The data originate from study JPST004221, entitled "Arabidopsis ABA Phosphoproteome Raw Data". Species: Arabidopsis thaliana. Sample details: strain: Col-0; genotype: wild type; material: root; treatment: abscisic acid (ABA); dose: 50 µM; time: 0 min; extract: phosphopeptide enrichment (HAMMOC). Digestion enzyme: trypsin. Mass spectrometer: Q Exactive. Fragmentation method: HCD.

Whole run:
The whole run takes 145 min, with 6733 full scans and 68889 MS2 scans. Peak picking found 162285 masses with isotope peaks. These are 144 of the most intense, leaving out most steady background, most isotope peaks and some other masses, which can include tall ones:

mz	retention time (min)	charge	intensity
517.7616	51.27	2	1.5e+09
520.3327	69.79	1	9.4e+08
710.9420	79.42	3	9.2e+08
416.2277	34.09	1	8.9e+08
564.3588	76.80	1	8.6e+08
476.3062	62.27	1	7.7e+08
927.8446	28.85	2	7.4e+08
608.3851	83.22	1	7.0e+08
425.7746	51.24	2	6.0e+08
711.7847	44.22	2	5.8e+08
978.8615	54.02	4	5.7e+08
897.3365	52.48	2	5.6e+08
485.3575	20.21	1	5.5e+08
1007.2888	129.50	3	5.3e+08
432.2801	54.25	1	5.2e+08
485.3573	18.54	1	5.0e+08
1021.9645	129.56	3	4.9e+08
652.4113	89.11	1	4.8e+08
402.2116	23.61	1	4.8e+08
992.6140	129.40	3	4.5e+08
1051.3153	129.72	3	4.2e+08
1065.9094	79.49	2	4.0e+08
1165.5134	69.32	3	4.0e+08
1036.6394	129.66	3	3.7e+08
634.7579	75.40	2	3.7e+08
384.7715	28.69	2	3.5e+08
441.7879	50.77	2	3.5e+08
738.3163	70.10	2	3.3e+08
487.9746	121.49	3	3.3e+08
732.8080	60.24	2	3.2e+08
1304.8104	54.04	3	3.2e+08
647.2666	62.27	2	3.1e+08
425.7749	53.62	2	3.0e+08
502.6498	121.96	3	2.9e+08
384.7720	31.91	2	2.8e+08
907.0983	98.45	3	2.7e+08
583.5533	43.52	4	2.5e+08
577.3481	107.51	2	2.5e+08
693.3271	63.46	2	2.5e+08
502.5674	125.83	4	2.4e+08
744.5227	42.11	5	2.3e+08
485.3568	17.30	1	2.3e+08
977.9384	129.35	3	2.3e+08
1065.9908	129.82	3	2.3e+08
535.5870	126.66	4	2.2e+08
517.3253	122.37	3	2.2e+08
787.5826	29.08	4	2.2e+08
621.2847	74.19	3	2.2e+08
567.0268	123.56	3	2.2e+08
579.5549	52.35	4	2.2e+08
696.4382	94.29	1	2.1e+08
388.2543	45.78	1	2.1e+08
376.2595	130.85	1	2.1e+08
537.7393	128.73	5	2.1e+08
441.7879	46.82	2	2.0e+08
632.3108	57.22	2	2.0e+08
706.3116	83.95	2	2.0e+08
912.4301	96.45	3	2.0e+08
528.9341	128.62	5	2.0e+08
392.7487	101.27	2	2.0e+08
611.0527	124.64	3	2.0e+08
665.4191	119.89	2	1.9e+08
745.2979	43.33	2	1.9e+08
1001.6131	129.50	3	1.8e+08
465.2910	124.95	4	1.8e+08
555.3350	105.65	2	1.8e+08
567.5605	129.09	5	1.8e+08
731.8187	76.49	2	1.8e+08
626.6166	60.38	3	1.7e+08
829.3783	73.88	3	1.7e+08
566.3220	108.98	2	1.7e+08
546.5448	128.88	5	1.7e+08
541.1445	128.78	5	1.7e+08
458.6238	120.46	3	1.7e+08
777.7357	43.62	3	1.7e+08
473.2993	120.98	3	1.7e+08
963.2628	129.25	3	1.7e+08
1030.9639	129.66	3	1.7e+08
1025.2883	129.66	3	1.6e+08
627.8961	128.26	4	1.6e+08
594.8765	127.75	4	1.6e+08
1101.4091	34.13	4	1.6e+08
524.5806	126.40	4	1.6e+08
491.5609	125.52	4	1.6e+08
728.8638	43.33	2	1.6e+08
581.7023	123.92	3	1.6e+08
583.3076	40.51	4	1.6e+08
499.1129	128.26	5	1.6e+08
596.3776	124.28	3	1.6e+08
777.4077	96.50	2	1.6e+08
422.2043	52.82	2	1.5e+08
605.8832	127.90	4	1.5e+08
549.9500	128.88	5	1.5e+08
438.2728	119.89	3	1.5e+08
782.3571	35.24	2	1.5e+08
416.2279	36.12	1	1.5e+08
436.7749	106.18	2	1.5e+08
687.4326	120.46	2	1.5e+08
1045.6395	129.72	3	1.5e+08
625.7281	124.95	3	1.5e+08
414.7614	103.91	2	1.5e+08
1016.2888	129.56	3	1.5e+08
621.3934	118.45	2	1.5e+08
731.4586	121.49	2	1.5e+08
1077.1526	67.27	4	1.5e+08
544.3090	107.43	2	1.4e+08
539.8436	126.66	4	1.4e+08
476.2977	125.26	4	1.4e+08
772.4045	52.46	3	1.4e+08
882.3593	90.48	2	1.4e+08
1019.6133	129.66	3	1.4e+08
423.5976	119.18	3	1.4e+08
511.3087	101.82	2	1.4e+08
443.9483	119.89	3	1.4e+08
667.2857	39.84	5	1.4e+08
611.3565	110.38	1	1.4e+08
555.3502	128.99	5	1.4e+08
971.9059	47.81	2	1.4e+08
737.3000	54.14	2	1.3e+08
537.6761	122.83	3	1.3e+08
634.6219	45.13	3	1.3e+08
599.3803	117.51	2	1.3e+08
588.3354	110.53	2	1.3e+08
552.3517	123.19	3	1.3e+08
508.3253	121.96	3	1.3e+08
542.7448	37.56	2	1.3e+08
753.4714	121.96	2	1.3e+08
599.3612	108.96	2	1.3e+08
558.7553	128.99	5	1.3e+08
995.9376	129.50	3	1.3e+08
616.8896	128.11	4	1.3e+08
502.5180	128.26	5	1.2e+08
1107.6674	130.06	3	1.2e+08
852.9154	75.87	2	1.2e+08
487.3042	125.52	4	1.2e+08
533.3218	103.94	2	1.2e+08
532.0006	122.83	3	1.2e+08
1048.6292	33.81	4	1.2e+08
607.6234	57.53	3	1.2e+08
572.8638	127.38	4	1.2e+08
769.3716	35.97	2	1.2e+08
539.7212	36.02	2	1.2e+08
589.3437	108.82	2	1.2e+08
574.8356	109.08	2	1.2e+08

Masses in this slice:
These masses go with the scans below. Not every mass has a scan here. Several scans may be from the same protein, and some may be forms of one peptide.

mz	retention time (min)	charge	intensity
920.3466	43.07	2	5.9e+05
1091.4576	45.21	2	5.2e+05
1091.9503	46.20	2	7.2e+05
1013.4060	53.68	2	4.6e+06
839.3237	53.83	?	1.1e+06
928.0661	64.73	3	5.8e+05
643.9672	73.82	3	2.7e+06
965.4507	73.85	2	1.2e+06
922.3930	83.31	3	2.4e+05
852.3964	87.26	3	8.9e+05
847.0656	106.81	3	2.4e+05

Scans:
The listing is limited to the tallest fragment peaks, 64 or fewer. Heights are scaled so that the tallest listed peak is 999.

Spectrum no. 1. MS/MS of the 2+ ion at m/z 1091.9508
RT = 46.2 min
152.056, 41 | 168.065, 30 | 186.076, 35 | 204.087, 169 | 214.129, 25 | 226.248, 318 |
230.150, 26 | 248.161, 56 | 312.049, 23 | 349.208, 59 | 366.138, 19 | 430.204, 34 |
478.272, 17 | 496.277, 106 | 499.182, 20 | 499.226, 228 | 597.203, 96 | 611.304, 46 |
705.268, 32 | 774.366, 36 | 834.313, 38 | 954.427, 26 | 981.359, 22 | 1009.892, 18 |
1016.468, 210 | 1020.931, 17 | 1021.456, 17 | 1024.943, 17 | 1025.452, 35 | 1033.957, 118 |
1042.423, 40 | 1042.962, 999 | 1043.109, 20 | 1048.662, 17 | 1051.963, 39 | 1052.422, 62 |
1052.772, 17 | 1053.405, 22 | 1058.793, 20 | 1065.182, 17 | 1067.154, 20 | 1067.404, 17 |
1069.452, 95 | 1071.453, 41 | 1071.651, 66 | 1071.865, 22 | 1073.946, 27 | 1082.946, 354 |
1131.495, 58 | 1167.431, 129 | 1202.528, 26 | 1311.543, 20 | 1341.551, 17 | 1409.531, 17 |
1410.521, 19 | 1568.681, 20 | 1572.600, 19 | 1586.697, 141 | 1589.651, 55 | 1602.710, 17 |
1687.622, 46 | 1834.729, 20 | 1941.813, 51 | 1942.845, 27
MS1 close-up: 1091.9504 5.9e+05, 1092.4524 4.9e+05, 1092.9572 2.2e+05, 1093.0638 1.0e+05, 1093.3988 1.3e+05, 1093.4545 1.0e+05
Assignments: parent-H3PO4(2+) = 1042.962; parent-H2O(2+) = 1082.946; b5-H3PO4 = 499.226; y9 = 1016.468; y15 = 1586.697; b11 = 1167.431; y4 = 496.277; b5 = 597.203; b11-H3PO4 = 1069.452; y3 = 349.208; y10 = 1131.495; y2 = 248.161; b16-H3PO4 = 1589.651; y5 = 611.304; b16 = 1687.622; b8-H2O = 834.313; y6 = 774.366; b4 = 430.204; b14(2+) = 705.268; y11 = 1202.528; b10-H3PO4 = 954.427; y2-H2O = 230.150; b2 = 214.129; b9 = 981.359; y15-H2O = 1568.681; b15 = 1572.600; b19-H2O(2+) = 1009.892; b14 = 1409.531
Suggested sequence: RGSES[Phospho]PGTEAN[Deamidated]GNAYDFTTK 90%
From: Serine/threonine protein phosphatase 2A 55 kDa regulatory subunit B beta isoform (PP2AB2, Q39247)

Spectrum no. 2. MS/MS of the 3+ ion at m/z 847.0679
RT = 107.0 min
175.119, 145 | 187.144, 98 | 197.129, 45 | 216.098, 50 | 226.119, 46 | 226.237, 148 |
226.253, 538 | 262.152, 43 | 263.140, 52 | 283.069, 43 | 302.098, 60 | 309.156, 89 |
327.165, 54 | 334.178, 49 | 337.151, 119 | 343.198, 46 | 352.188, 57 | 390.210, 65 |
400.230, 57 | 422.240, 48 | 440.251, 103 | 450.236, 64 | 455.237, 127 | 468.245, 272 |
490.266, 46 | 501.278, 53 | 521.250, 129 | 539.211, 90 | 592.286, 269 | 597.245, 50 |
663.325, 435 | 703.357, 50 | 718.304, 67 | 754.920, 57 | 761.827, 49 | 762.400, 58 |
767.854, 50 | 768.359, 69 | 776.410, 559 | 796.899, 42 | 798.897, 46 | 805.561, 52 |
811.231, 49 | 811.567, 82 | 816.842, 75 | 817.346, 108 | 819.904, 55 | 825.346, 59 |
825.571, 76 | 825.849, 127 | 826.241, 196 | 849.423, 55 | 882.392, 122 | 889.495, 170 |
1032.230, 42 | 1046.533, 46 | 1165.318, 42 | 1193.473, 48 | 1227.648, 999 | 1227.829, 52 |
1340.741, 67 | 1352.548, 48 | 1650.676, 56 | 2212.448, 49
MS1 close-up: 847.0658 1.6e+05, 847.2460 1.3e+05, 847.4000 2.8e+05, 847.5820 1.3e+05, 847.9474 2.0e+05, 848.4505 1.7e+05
Assignments: y7 = 776.410; y6 = 663.325; y5 = 592.286; y8 = 889.495; y1 = 175.119; y4 = 521.250; b15(2+) = 825.849; b16(2+) = 882.392; b15-H2O(2+) iso1 = 817.346; b15-H2O(2+) = 816.842; b13(2+) = 718.304; y3 = 390.210; b3 = 302.098; b11(2+) = 597.245; b14(2+) = 761.827; b11 = 1193.473; y2 = 262.152
Suggested sequence: DGEATT[Phospho]PPKTDIESQILAAMQSR 70% or DGEAT[Phospho]TPPKTDIESQILAAMQSR 20% or DGEATTPPKT[Phospho]DIESQILAAMQSR 5%
From: DNA ligase (At4g08310, Q9SUE9)

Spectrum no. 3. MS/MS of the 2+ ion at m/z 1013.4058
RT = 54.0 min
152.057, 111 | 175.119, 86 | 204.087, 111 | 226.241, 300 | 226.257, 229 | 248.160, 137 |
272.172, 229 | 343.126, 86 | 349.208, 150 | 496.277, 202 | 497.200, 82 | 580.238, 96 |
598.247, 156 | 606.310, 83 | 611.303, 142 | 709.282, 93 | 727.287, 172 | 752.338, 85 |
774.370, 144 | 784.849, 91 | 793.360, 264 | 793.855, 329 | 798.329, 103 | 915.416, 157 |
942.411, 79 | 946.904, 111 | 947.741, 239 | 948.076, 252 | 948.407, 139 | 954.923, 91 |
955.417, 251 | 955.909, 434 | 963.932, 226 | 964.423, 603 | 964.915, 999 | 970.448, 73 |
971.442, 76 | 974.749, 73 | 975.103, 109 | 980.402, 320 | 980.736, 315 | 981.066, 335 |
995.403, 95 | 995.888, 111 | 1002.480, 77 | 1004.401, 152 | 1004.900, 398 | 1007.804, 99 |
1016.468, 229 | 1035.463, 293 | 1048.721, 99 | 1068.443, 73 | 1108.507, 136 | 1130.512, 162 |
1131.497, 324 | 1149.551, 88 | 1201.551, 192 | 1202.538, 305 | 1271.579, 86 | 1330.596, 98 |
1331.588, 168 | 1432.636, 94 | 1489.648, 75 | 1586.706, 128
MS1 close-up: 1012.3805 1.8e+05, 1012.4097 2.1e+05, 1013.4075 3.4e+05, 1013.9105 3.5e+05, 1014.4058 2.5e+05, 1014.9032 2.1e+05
Against scan 1, the neutral mass is about 157.09 Da lighter. Shared peaks include that scan's y2, y3, y4, y5, y6 and y9.
Assignments: parent-H3PO4(2+) = 964.423; parent-NH3(2+) = 1004.900; y15(2+) iso1 = 793.855; y15(2+) = 793.360; y9 = 1016.468; y4 = 496.277; y11 = 1201.551; b8-H3PO4 = 727.287; y10 = 1130.512; b7-H3PO4 = 598.247; parent-H2O(2+) = 1004.401; y3 = 349.208; y6 = 774.370; y5 = 611.303; y2 = 248.160; b9-H3PO4 = 798.329; y12 = 1330.596; y15-NH3(2+) = 784.849; b4-H3PO4 = 343.126; b6-H3PO4 = 497.200
Suggested sequence: GSES[Phospho]PGTEANGNAYDFTTK 95%
From: Serine/threonine protein phosphatase 2A 55 kDa regulatory subunit B beta isoform (PP2AB2, Q39247)

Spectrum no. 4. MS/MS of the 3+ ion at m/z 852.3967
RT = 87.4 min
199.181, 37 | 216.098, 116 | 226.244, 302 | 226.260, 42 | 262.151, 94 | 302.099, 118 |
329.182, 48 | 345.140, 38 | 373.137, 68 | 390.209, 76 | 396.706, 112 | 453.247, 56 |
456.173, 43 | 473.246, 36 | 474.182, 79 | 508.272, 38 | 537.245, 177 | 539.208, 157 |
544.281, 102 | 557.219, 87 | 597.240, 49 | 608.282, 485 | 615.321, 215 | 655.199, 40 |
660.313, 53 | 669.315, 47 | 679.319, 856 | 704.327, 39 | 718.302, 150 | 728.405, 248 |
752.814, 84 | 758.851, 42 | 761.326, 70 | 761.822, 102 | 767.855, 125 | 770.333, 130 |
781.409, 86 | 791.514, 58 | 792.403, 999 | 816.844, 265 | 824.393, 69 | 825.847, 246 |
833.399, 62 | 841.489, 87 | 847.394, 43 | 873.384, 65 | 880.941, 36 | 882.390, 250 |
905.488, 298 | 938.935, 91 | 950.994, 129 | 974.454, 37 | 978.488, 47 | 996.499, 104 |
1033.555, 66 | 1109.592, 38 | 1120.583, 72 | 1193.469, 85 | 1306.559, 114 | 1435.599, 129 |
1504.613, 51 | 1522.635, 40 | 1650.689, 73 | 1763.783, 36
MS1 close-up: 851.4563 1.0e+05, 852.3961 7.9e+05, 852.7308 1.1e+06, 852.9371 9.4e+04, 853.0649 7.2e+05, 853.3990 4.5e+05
Assignments: y7 = 792.403; y6 = 679.319; y5 = 608.282; y8 = 905.488; b15-H2O(2+) = 816.844; b16(2+) = 882.390; y7-CH4SO = 728.405; b15(2+) = 825.847; y6-CH4SO = 615.321; y4 = 537.245; b13(2+) = 718.302; b13 = 1435.599; y17(2+) = 950.994; b3 = 302.099; int(SQ) = 216.098; b12 = 1306.559; y7(2+) = 396.706; b14(2+) = 761.822; y5-CH4SO = 544.281; y2 = 262.151; b17(2+) = 938.935; y8-CH4SO = 841.489; b6-H3PO4 = 557.219; b11 = 1193.469; b14-H2O(2+) = 752.814; b5 = 474.182; y3 = 390.209; b15 = 1650.689; y10 = 1120.583; b4 = 373.137; y9 = 1033.555; b16-H2O(2+) = 873.384; b16-H3PO4(2+) = 833.399; y8(2+) = 453.247; b14-H2O = 1504.613; b11(2+) = 597.240; int(SQI) = 329.182; b13-H3PO4(2+) = 669.315; b5-H2O = 456.173; b6 = 655.199; b14 = 1522.635; a4 = 345.140; y9-H2O(2+) = 508.272; b18(2+) = 974.454; y4-CH4SO = 473.246; b16 = 1763.783
Suggested sequence: DGEATT[Phospho]PPKTDIESQILAAM[Oxidation]QSR 95% or DGEAT[Phospho]TPPKTDIESQILAAM[Oxidation]QSR 5%
From: DNA ligase (At4g08310, Q9SUE9)

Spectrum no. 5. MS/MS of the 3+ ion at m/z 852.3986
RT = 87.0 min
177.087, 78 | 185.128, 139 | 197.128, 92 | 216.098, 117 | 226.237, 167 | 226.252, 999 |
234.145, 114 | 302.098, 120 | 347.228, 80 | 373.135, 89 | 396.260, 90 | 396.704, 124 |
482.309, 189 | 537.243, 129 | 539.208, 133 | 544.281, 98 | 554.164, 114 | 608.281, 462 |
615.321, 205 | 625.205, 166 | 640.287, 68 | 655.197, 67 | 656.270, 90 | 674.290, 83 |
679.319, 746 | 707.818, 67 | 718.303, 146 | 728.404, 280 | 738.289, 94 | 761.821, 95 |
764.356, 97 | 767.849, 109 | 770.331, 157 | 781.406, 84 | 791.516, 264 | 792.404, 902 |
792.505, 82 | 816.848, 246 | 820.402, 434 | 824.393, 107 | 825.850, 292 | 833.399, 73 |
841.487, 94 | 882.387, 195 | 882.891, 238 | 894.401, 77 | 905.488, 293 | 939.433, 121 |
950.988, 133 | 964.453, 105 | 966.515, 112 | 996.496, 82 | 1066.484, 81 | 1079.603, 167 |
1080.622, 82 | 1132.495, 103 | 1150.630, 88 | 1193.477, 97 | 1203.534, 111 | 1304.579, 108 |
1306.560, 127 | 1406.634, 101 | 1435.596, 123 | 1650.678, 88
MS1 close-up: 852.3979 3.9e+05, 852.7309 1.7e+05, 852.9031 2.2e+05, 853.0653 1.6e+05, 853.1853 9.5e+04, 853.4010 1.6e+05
The same precursor as scan 4 and at about the same time. Shared peaks include that scan's b16(2+), y4, y5, y6, y7, y7(2+), y8 and y17(2+).
Assignments: y7 = 792.404; y6 = 679.319; y5 = 608.281; y8 = 905.488; b15(2+) = 825.850; y7-CH4SO = 728.404; b15-H2O(2+) = 816.848; b16(2+) iso1 = 882.891; y6-CH4SO = 615.321; b16(2+) = 882.387; b13(2+) = 718.303; int(LA) = 185.128; y17(2+) = 950.988; y4 = 537.243; b12 = 1306.560; y7(2+) = 396.704; b13 = 1435.596; b3 = 302.098; int(SQ) = 216.098; y5-CH4SO = 544.281; b11 = 1193.477; b14(2+) = 761.821; y8-CH4SO = 841.487; b4 = 373.135; b15 = 1650.678; b16-H3PO4(2+) = 833.399; b6 = 655.197
Suggested sequence: DGEATT[Phospho]PPKTDIESQILAAM[Oxidation]QSR 80% or DGEAT[Phospho]TPPKTDIESQILAAM[Oxidation]QSR 15%
From: DNA ligase (At4g08310, Q9SUE9)

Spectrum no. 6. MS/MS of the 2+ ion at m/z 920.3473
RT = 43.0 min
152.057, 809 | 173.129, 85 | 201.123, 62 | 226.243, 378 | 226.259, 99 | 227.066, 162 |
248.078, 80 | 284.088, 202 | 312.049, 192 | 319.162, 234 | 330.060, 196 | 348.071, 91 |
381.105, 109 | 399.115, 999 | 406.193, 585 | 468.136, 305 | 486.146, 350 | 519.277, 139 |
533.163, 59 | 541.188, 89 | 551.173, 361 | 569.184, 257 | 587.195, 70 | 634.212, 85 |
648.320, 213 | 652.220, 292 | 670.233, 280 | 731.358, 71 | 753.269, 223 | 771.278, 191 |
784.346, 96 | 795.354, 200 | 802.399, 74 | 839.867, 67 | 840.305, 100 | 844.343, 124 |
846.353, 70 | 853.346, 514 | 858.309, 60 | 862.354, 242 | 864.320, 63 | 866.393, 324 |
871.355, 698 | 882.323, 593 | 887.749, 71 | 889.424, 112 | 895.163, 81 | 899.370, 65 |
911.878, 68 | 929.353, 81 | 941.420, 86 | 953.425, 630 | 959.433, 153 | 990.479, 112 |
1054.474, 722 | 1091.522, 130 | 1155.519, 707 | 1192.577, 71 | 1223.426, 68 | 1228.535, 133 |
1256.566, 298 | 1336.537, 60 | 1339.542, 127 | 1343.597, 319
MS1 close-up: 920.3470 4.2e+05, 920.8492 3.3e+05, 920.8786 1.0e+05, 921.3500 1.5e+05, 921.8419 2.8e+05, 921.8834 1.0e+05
Assignments: b4-H3PO4 = 399.115; y10 = 1054.474; y11 = 1155.519; parent-H3PO4(2+) = 871.355; y9 = 953.425; y4 = 406.193; b5-H3PO4 = 486.146; y8 = 866.393; y13 = 1343.597; y12 = 1256.566; y3 = 319.162; y6 = 648.320; b3-H3PO4 = 284.088; y7 = 795.354; b2-H3PO4 = 227.066; y5 = 519.277; y11-CH4SO = 1091.522; y10-CH4SO = 990.479; y9-CH4SO = 889.424; int(IS-CO) = 173.129; y8-CH4SO = 802.399; y7-CH4SO = 731.358; y12-CH4SO = 1192.577; b6-H3PO4 = 587.195; b12-H3PO4 = 1223.426; int(IS) = 201.123
Suggested sequence: [Acetyl]-S[Phospho]DGDSTTTSAM[Oxidation]EISGDK 99%
From: DNA ligase (At4g08310, Q9SUE9)

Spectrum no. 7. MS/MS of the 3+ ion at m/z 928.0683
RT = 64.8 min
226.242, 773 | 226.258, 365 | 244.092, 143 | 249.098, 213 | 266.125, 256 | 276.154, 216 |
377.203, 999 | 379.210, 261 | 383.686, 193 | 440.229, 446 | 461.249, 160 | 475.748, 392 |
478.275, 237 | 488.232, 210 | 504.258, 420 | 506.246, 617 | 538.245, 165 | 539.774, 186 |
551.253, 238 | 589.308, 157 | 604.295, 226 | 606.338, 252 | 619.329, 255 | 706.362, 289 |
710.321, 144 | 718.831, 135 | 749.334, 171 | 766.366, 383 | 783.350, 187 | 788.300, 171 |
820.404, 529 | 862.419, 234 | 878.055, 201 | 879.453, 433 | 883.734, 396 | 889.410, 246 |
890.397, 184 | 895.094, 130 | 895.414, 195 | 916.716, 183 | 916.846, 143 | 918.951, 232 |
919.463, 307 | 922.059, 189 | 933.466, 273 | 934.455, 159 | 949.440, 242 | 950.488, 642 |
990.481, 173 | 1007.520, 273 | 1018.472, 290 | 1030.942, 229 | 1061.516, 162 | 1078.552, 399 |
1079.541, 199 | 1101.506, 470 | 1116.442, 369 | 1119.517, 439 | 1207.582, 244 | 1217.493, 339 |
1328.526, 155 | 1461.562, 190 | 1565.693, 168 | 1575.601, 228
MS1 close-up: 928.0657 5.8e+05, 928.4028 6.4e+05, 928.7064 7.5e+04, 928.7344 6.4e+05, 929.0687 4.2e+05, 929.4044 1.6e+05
Assignments: y3 = 377.203; b8 = 950.488; y4 = 506.246; y7 = 820.404; b7(2+) = 440.229; y10-H3PO4 = 1119.517; b7 = 879.453; b9(2+) = 504.258; b10 = 1078.552; b8(2+) = 475.748; b6 = 766.366; y9 = 1116.442; y10 = 1217.493; y9-H3PO4 = 1018.472; y6 = 706.362; b9 = 1007.520; b8-NH3 = 933.466; b3 = 379.210; b2 = 266.125; y5 = 619.329; b5 = 606.338; b11 = 1207.582; y8 = 949.440; b4 = 478.275; b7-NH3 = 862.419; y13 = 1575.601; b11(2+) = 604.295; y2 = 276.154; b2-NH3 = 249.098; y4-H2O = 488.232; parent-H3PO4(3+) = 895.414; b6(2+) = 383.686; y12 = 1461.562; parent-H2O(3+) = 922.059; b14(2+) = 783.350; b10(2+) = 539.774; b9-NH3 = 990.481; y13(2+) = 788.300; b6-NH3 = 749.334; b14 = 1565.693; b10-NH3 = 1061.516; b4-NH3 = 461.249; b5-NH3 = 589.308; y11-H2O = 1328.526; b13-NH3(2+) = 710.321; int(EN) = 244.092; y16(2+) = 916.846; b13(2+) = 718.831
Suggested sequence: QHLVQC[Carbamidomethyl]LAGAENDETS[Phospho]ENSLETEK 98%
From: DNA ligase (At4g08310, Q9SUE9)

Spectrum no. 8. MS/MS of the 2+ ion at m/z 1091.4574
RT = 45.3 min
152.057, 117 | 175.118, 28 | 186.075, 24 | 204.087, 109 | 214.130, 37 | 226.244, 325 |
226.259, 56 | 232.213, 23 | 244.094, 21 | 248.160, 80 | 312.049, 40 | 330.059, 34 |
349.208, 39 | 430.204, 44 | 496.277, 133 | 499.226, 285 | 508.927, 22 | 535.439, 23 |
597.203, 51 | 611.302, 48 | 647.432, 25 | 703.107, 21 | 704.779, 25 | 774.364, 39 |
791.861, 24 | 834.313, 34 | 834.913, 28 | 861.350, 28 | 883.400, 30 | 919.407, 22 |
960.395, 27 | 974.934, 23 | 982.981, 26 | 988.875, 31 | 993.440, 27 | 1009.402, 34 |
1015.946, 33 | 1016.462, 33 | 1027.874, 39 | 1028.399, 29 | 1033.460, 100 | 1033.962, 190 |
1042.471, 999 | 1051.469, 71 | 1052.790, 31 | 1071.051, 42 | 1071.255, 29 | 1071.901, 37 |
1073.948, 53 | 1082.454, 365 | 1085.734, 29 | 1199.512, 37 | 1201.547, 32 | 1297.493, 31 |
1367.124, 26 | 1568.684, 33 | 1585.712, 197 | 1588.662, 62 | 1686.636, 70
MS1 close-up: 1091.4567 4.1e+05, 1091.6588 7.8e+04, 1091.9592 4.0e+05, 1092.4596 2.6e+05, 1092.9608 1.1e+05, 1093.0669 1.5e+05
Against scan 1, this peptide measures about 0.99 Da lighter. The peaks in common include that scan's b4, b5, y2, y3, y4, y5, y6 and y9. Shifted by that mass, divided by the ion's charge: that scan's b14(2+) to 704.779, b16 to 1686.636, y11 to 1201.547, y15 to 1585.712.
Assignments: parent-H3PO4(2+) = 1042.471; parent-H2O(2+) = 1082.454; b5-H3PO4 = 499.226; y15 = 1585.712; y4 = 496.277; y2 = 248.160; b16 = 1686.636; b16-H3PO4 = 1588.662; b5 = 597.203; y5 = 611.302; b4 = 430.204; y3 = 349.208; y6 = 774.364; b2 = 214.130; b8-H2O = 834.313; b19-H2O(2+) = 1009.402; y15-NH3 = 1568.684; y9 = 1016.462; y11 = 1201.547; b14(2+) = 704.779
Suggested sequence: RGSES[Phospho]PGTEANGNAYDFTTK 98%
From: Serine/threonine protein phosphatase 2A 55 kDa regulatory subunit B beta isoform (PP2AB2, Q39247)

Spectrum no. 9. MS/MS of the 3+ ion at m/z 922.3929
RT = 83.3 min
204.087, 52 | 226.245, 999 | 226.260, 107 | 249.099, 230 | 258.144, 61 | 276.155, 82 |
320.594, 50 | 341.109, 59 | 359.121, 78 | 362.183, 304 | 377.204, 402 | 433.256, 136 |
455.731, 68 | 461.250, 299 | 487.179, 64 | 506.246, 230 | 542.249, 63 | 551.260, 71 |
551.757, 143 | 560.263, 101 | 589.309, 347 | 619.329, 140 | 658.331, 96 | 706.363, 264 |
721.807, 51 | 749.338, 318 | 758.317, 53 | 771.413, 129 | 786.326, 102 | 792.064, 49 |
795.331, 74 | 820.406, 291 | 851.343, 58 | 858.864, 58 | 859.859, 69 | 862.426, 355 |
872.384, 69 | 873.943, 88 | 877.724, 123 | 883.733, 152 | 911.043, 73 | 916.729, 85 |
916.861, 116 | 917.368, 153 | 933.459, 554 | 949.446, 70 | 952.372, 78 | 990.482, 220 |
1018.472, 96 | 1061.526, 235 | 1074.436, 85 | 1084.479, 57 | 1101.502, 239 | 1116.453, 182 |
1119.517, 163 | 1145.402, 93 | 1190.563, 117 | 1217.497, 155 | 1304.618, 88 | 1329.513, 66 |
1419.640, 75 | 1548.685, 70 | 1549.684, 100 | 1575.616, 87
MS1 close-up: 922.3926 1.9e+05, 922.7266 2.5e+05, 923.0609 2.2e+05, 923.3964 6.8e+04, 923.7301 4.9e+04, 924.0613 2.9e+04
Relative to scan 7, this peptide measures about 17.03 Da lighter. The peaks in common include that scan's y5, y6, y7, y8, y9, y10, y13 and y16(2+). Moved by the same mass: scan 7's b2 to 249.099, b3 to 362.183, b4 to 461.250, b5 to 589.309, b6 to 749.338.
Assignments: b8 = 933.459; y3 = 377.204; b7 = 862.426; b5 = 589.309; b6 = 749.338; b3 = 362.183; b4 = 461.250; y7 = 820.406; y6 = 706.363; b10 = 1061.526; b2 = 249.099; y4 = 506.246; b9 = 990.482; y9 = 1116.453; y10-H3PO4 = 1119.517; y10 = 1217.497; y16(2+) iso1 = 917.368; y5 = 619.329; a4 = 433.256; b11 = 1190.563; y16(2+) = 916.861; y10-H3PO4(2+) = 560.263; b14 iso1 = 1549.684; y9-H3PO4 = 1018.472; b12 = 1304.618; y13 = 1575.616; parent-NH3(3+) = 916.729; y2 = 276.155; y17(2+) = 952.372; int(END) = 359.121; b13 = 1419.640; y8 = 949.446; b14 = 1548.685; y11-NH3 = 1329.513; y2-H2O = 258.144; int(END-H2O) = 341.109
Suggested sequence: [Gln->pyro-Glu]-QHLVQC[Carbamidomethyl]LAGAENDETS[Phospho]ENSLETEK 98%
From: DNA ligase (At4g08310, Q9SUE9)

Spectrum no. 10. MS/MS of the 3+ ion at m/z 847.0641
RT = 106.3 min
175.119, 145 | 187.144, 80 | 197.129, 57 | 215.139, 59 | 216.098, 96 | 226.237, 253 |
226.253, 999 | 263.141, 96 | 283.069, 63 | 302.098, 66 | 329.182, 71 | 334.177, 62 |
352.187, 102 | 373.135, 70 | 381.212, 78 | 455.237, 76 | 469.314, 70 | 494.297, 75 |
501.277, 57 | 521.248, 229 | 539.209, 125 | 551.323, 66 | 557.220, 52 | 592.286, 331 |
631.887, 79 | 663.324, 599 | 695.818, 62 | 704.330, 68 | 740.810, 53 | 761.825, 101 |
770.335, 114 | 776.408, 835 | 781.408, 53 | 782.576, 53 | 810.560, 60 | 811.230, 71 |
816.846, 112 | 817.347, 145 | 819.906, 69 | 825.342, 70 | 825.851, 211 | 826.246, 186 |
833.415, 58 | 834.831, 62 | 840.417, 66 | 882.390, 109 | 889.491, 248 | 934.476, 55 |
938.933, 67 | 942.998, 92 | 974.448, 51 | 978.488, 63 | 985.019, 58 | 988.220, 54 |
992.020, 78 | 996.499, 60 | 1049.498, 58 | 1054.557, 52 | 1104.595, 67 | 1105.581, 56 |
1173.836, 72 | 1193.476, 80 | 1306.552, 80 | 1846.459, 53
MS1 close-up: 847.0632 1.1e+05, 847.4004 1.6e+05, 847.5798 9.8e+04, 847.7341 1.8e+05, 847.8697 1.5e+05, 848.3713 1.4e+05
Against scan 4, this peptide measures about 16.00 Da lighter. Shared peaks include scan 4's b4, b11, b12, b14(2+), b15(2+), b16(2+), b17(2+) and b18(2+). Moved by the same mass: scan 4's y4 to 521.248, y5 to 592.286, y6 to 663.324, y7 to 776.408, y8 to 889.491.
Assignments: y7 = 776.408; y6 = 663.324; y5 = 592.286; y8 = 889.491; y4 = 521.248; b15(2+) = 825.851; b15-H2O(2+) iso1 = 817.347; y1 = 175.119; b15-H2O(2+) = 816.846; b16(2+) = 882.390; b14(2+) = 761.825; int(SQ) = 216.098; y17(2+) = 942.998; b12 = 1306.552; b11 = 1193.476; int(SQI) = 329.182; b4 = 373.135; y10 = 1104.595; b17(2+) = 938.933; b3 = 302.098; int(TT[Phospho]) = 283.069; y17-NH3(2+) = 934.476; b6-H3PO4 = 557.220; b18(2+) = 974.448
Suggested sequence: DGEATT[Phospho]PPKTDIESQILAAMQSR 80% or DGEAT[Phospho]TPPKTDIESQILAAMQSR 15%
From: DNA ligase (At4g08310, Q9SUE9)

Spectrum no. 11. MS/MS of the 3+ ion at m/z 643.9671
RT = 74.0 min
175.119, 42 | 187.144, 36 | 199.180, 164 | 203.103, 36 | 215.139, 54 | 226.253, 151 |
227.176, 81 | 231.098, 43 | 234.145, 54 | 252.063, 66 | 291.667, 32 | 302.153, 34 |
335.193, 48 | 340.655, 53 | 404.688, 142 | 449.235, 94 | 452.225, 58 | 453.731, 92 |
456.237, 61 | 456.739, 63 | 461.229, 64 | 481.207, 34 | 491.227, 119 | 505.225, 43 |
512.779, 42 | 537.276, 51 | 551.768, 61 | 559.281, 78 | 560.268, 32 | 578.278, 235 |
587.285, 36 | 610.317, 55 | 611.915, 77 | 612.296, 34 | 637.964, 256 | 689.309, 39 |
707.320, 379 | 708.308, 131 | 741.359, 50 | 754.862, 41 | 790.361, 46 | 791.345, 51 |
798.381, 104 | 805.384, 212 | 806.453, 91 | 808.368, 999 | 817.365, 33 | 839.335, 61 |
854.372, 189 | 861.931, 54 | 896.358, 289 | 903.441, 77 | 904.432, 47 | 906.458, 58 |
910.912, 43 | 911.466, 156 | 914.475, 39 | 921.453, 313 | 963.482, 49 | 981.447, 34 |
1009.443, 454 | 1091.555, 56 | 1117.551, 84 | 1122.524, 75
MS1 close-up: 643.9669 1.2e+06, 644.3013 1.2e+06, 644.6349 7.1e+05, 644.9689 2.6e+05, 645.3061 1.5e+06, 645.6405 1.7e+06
Assignments: y7 = 808.368; b9 = 1009.443; y6 = 707.320; y8 = 921.453; b8 = 896.358; parent-H2O(3+) = 637.964; y5 = 578.278; int(LL-CO) = 199.180; b9-H3PO4 = 911.466; y7(2+) = 404.688; b8-H3PO4 = 798.381; y4 = 449.235; int(LL) = 227.176; y8-H2O = 903.441; b10 = 1122.524; y8(2+) = 461.229; b9-H3PO4(2+) iso1 = 456.739; b9-H3PO4(2+) = 456.237; b7 = 839.335; y8-H2O(2+) = 452.225; y10 = 1091.555; b6-H3PO4 = 610.317; y2 = 234.145; int(LT) = 215.139; y10-H2O(2+) = 537.276; y7-NH3 = 791.345; b7-H3PO4 = 741.359; y3 = 335.193; y8-NH3 = 904.432; y7-H2O = 790.361; int(TE) = 231.098; b9(2+) = 505.225; b10-H3PO4(2+) = 512.779; y6-H2O = 689.309; int(LT-CO) = 187.144; int(TE-CO) = 203.103; int(MGL) = 302.153; a9 = 981.447; b11(2+) = 612.296; y5-H2O = 560.268
Suggested sequence: TKDS[Phospho]PVMGLLTEENTSK 90% or T[Phospho]KDSPVMGLLTEENTSK 10%
From: DNA ligase (At4g08310, Q9SUE9)

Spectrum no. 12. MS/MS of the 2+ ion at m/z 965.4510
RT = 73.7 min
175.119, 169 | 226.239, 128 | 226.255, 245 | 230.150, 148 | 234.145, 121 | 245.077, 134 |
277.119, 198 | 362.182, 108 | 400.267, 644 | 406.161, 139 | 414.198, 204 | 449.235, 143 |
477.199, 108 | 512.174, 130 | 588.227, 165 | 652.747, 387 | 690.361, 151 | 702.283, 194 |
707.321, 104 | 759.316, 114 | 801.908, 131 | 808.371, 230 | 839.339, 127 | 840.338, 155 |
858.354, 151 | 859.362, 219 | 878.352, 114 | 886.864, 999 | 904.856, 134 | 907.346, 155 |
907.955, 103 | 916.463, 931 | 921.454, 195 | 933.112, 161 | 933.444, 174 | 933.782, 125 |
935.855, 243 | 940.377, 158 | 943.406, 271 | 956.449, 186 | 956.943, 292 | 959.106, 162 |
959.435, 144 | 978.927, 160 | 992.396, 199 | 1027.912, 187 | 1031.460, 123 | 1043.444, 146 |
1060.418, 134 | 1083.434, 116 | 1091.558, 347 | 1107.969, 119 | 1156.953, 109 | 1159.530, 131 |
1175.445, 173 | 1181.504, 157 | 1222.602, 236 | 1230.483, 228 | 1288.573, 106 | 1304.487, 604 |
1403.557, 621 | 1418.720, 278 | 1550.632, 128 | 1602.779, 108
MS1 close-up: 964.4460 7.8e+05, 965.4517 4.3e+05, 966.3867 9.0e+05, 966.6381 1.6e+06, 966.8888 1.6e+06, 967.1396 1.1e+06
The same neutral mass as scan 11, in a different charge state and at about the same time. The peaks in common include that scan's b7, y2, y4, y6, y7, y8 and y10.
Assignments: parent-H3PO4(2+) = 916.463; y10 = 1091.558; parent-NH3(2+) = 956.943; y13 = 1418.720; y11 = 1222.602; y7 = 808.371; b4-H3PO4 = 414.198; y8 = 921.454; parent-H2O(2+) = 956.449; b2 = 230.150; y4 = 449.235; b4 = 512.174; b7 = 839.339; y2 = 234.145; b8-H2O = 878.352; y15-H3PO4 = 1602.779; y6 = 707.321
Suggested sequence: TKDS[Phospho]PVMGLLTEENTSK 98%
From: DNA ligase (At4g08310, Q9SUE9)

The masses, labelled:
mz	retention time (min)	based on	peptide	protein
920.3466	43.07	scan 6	[Acetyl]-S[Phospho]DGDSTTTSAM[Oxidation]EISGDK	DNA ligase (Q9SUE9)
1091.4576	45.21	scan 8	RGSES[Phospho]PGTEANGNAYDFTTK	PP2AB2
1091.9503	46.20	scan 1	RGSES[Phospho]PGTEAN[Deamidated]GNAYDFTTK	PP2AB2
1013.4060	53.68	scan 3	GSES[Phospho]PGTEANGNAYDFTTK	PP2AB2
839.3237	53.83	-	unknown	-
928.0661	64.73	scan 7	QHLVQC[Carbamidomethyl]LAGAENDETS[Phospho]ENSLETEK	DNA ligase (Q9SUE9)
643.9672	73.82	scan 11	TKDS[Phospho]PVMGLLTEENTSK (site uncertain)	DNA ligase (Q9SUE9)
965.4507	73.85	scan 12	TKDS[Phospho]PVMGLLTEENTSK	DNA ligase (Q9SUE9)
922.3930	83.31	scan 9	[Gln->pyro-Glu]-QHLVQC[Carbamidomethyl]LAGAENDETS[Phospho]ENSLETEK	DNA ligase (Q9SUE9)
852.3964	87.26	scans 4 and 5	DGEATT[Phospho]PPKTDIESQILAAM[Oxidation]QSR (site uncertain)	DNA ligase (Q9SUE9)
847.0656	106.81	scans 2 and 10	DGEATT[Phospho]PPKTDIESQILAAMQSR (site uncertain)	DNA ligase (Q9SUE9)

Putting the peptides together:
- Scans 1, 3 and 8: 2 peptides of Serine/threonine protein phosphatase 2A 55 kDa regulatory subunit B beta isoform (PP2AB2, Q39247). These scans cover residues 456-475 of its 501 residues.
- Scans 2, 4, 5, 6, 7, 9, 10, 11 and 12: 4 peptides of DNA ligase (At4g08310, Q9SUE9). These scans cover residues 2-18, 23-45, 85-108 and 142-158 of its 504 residues.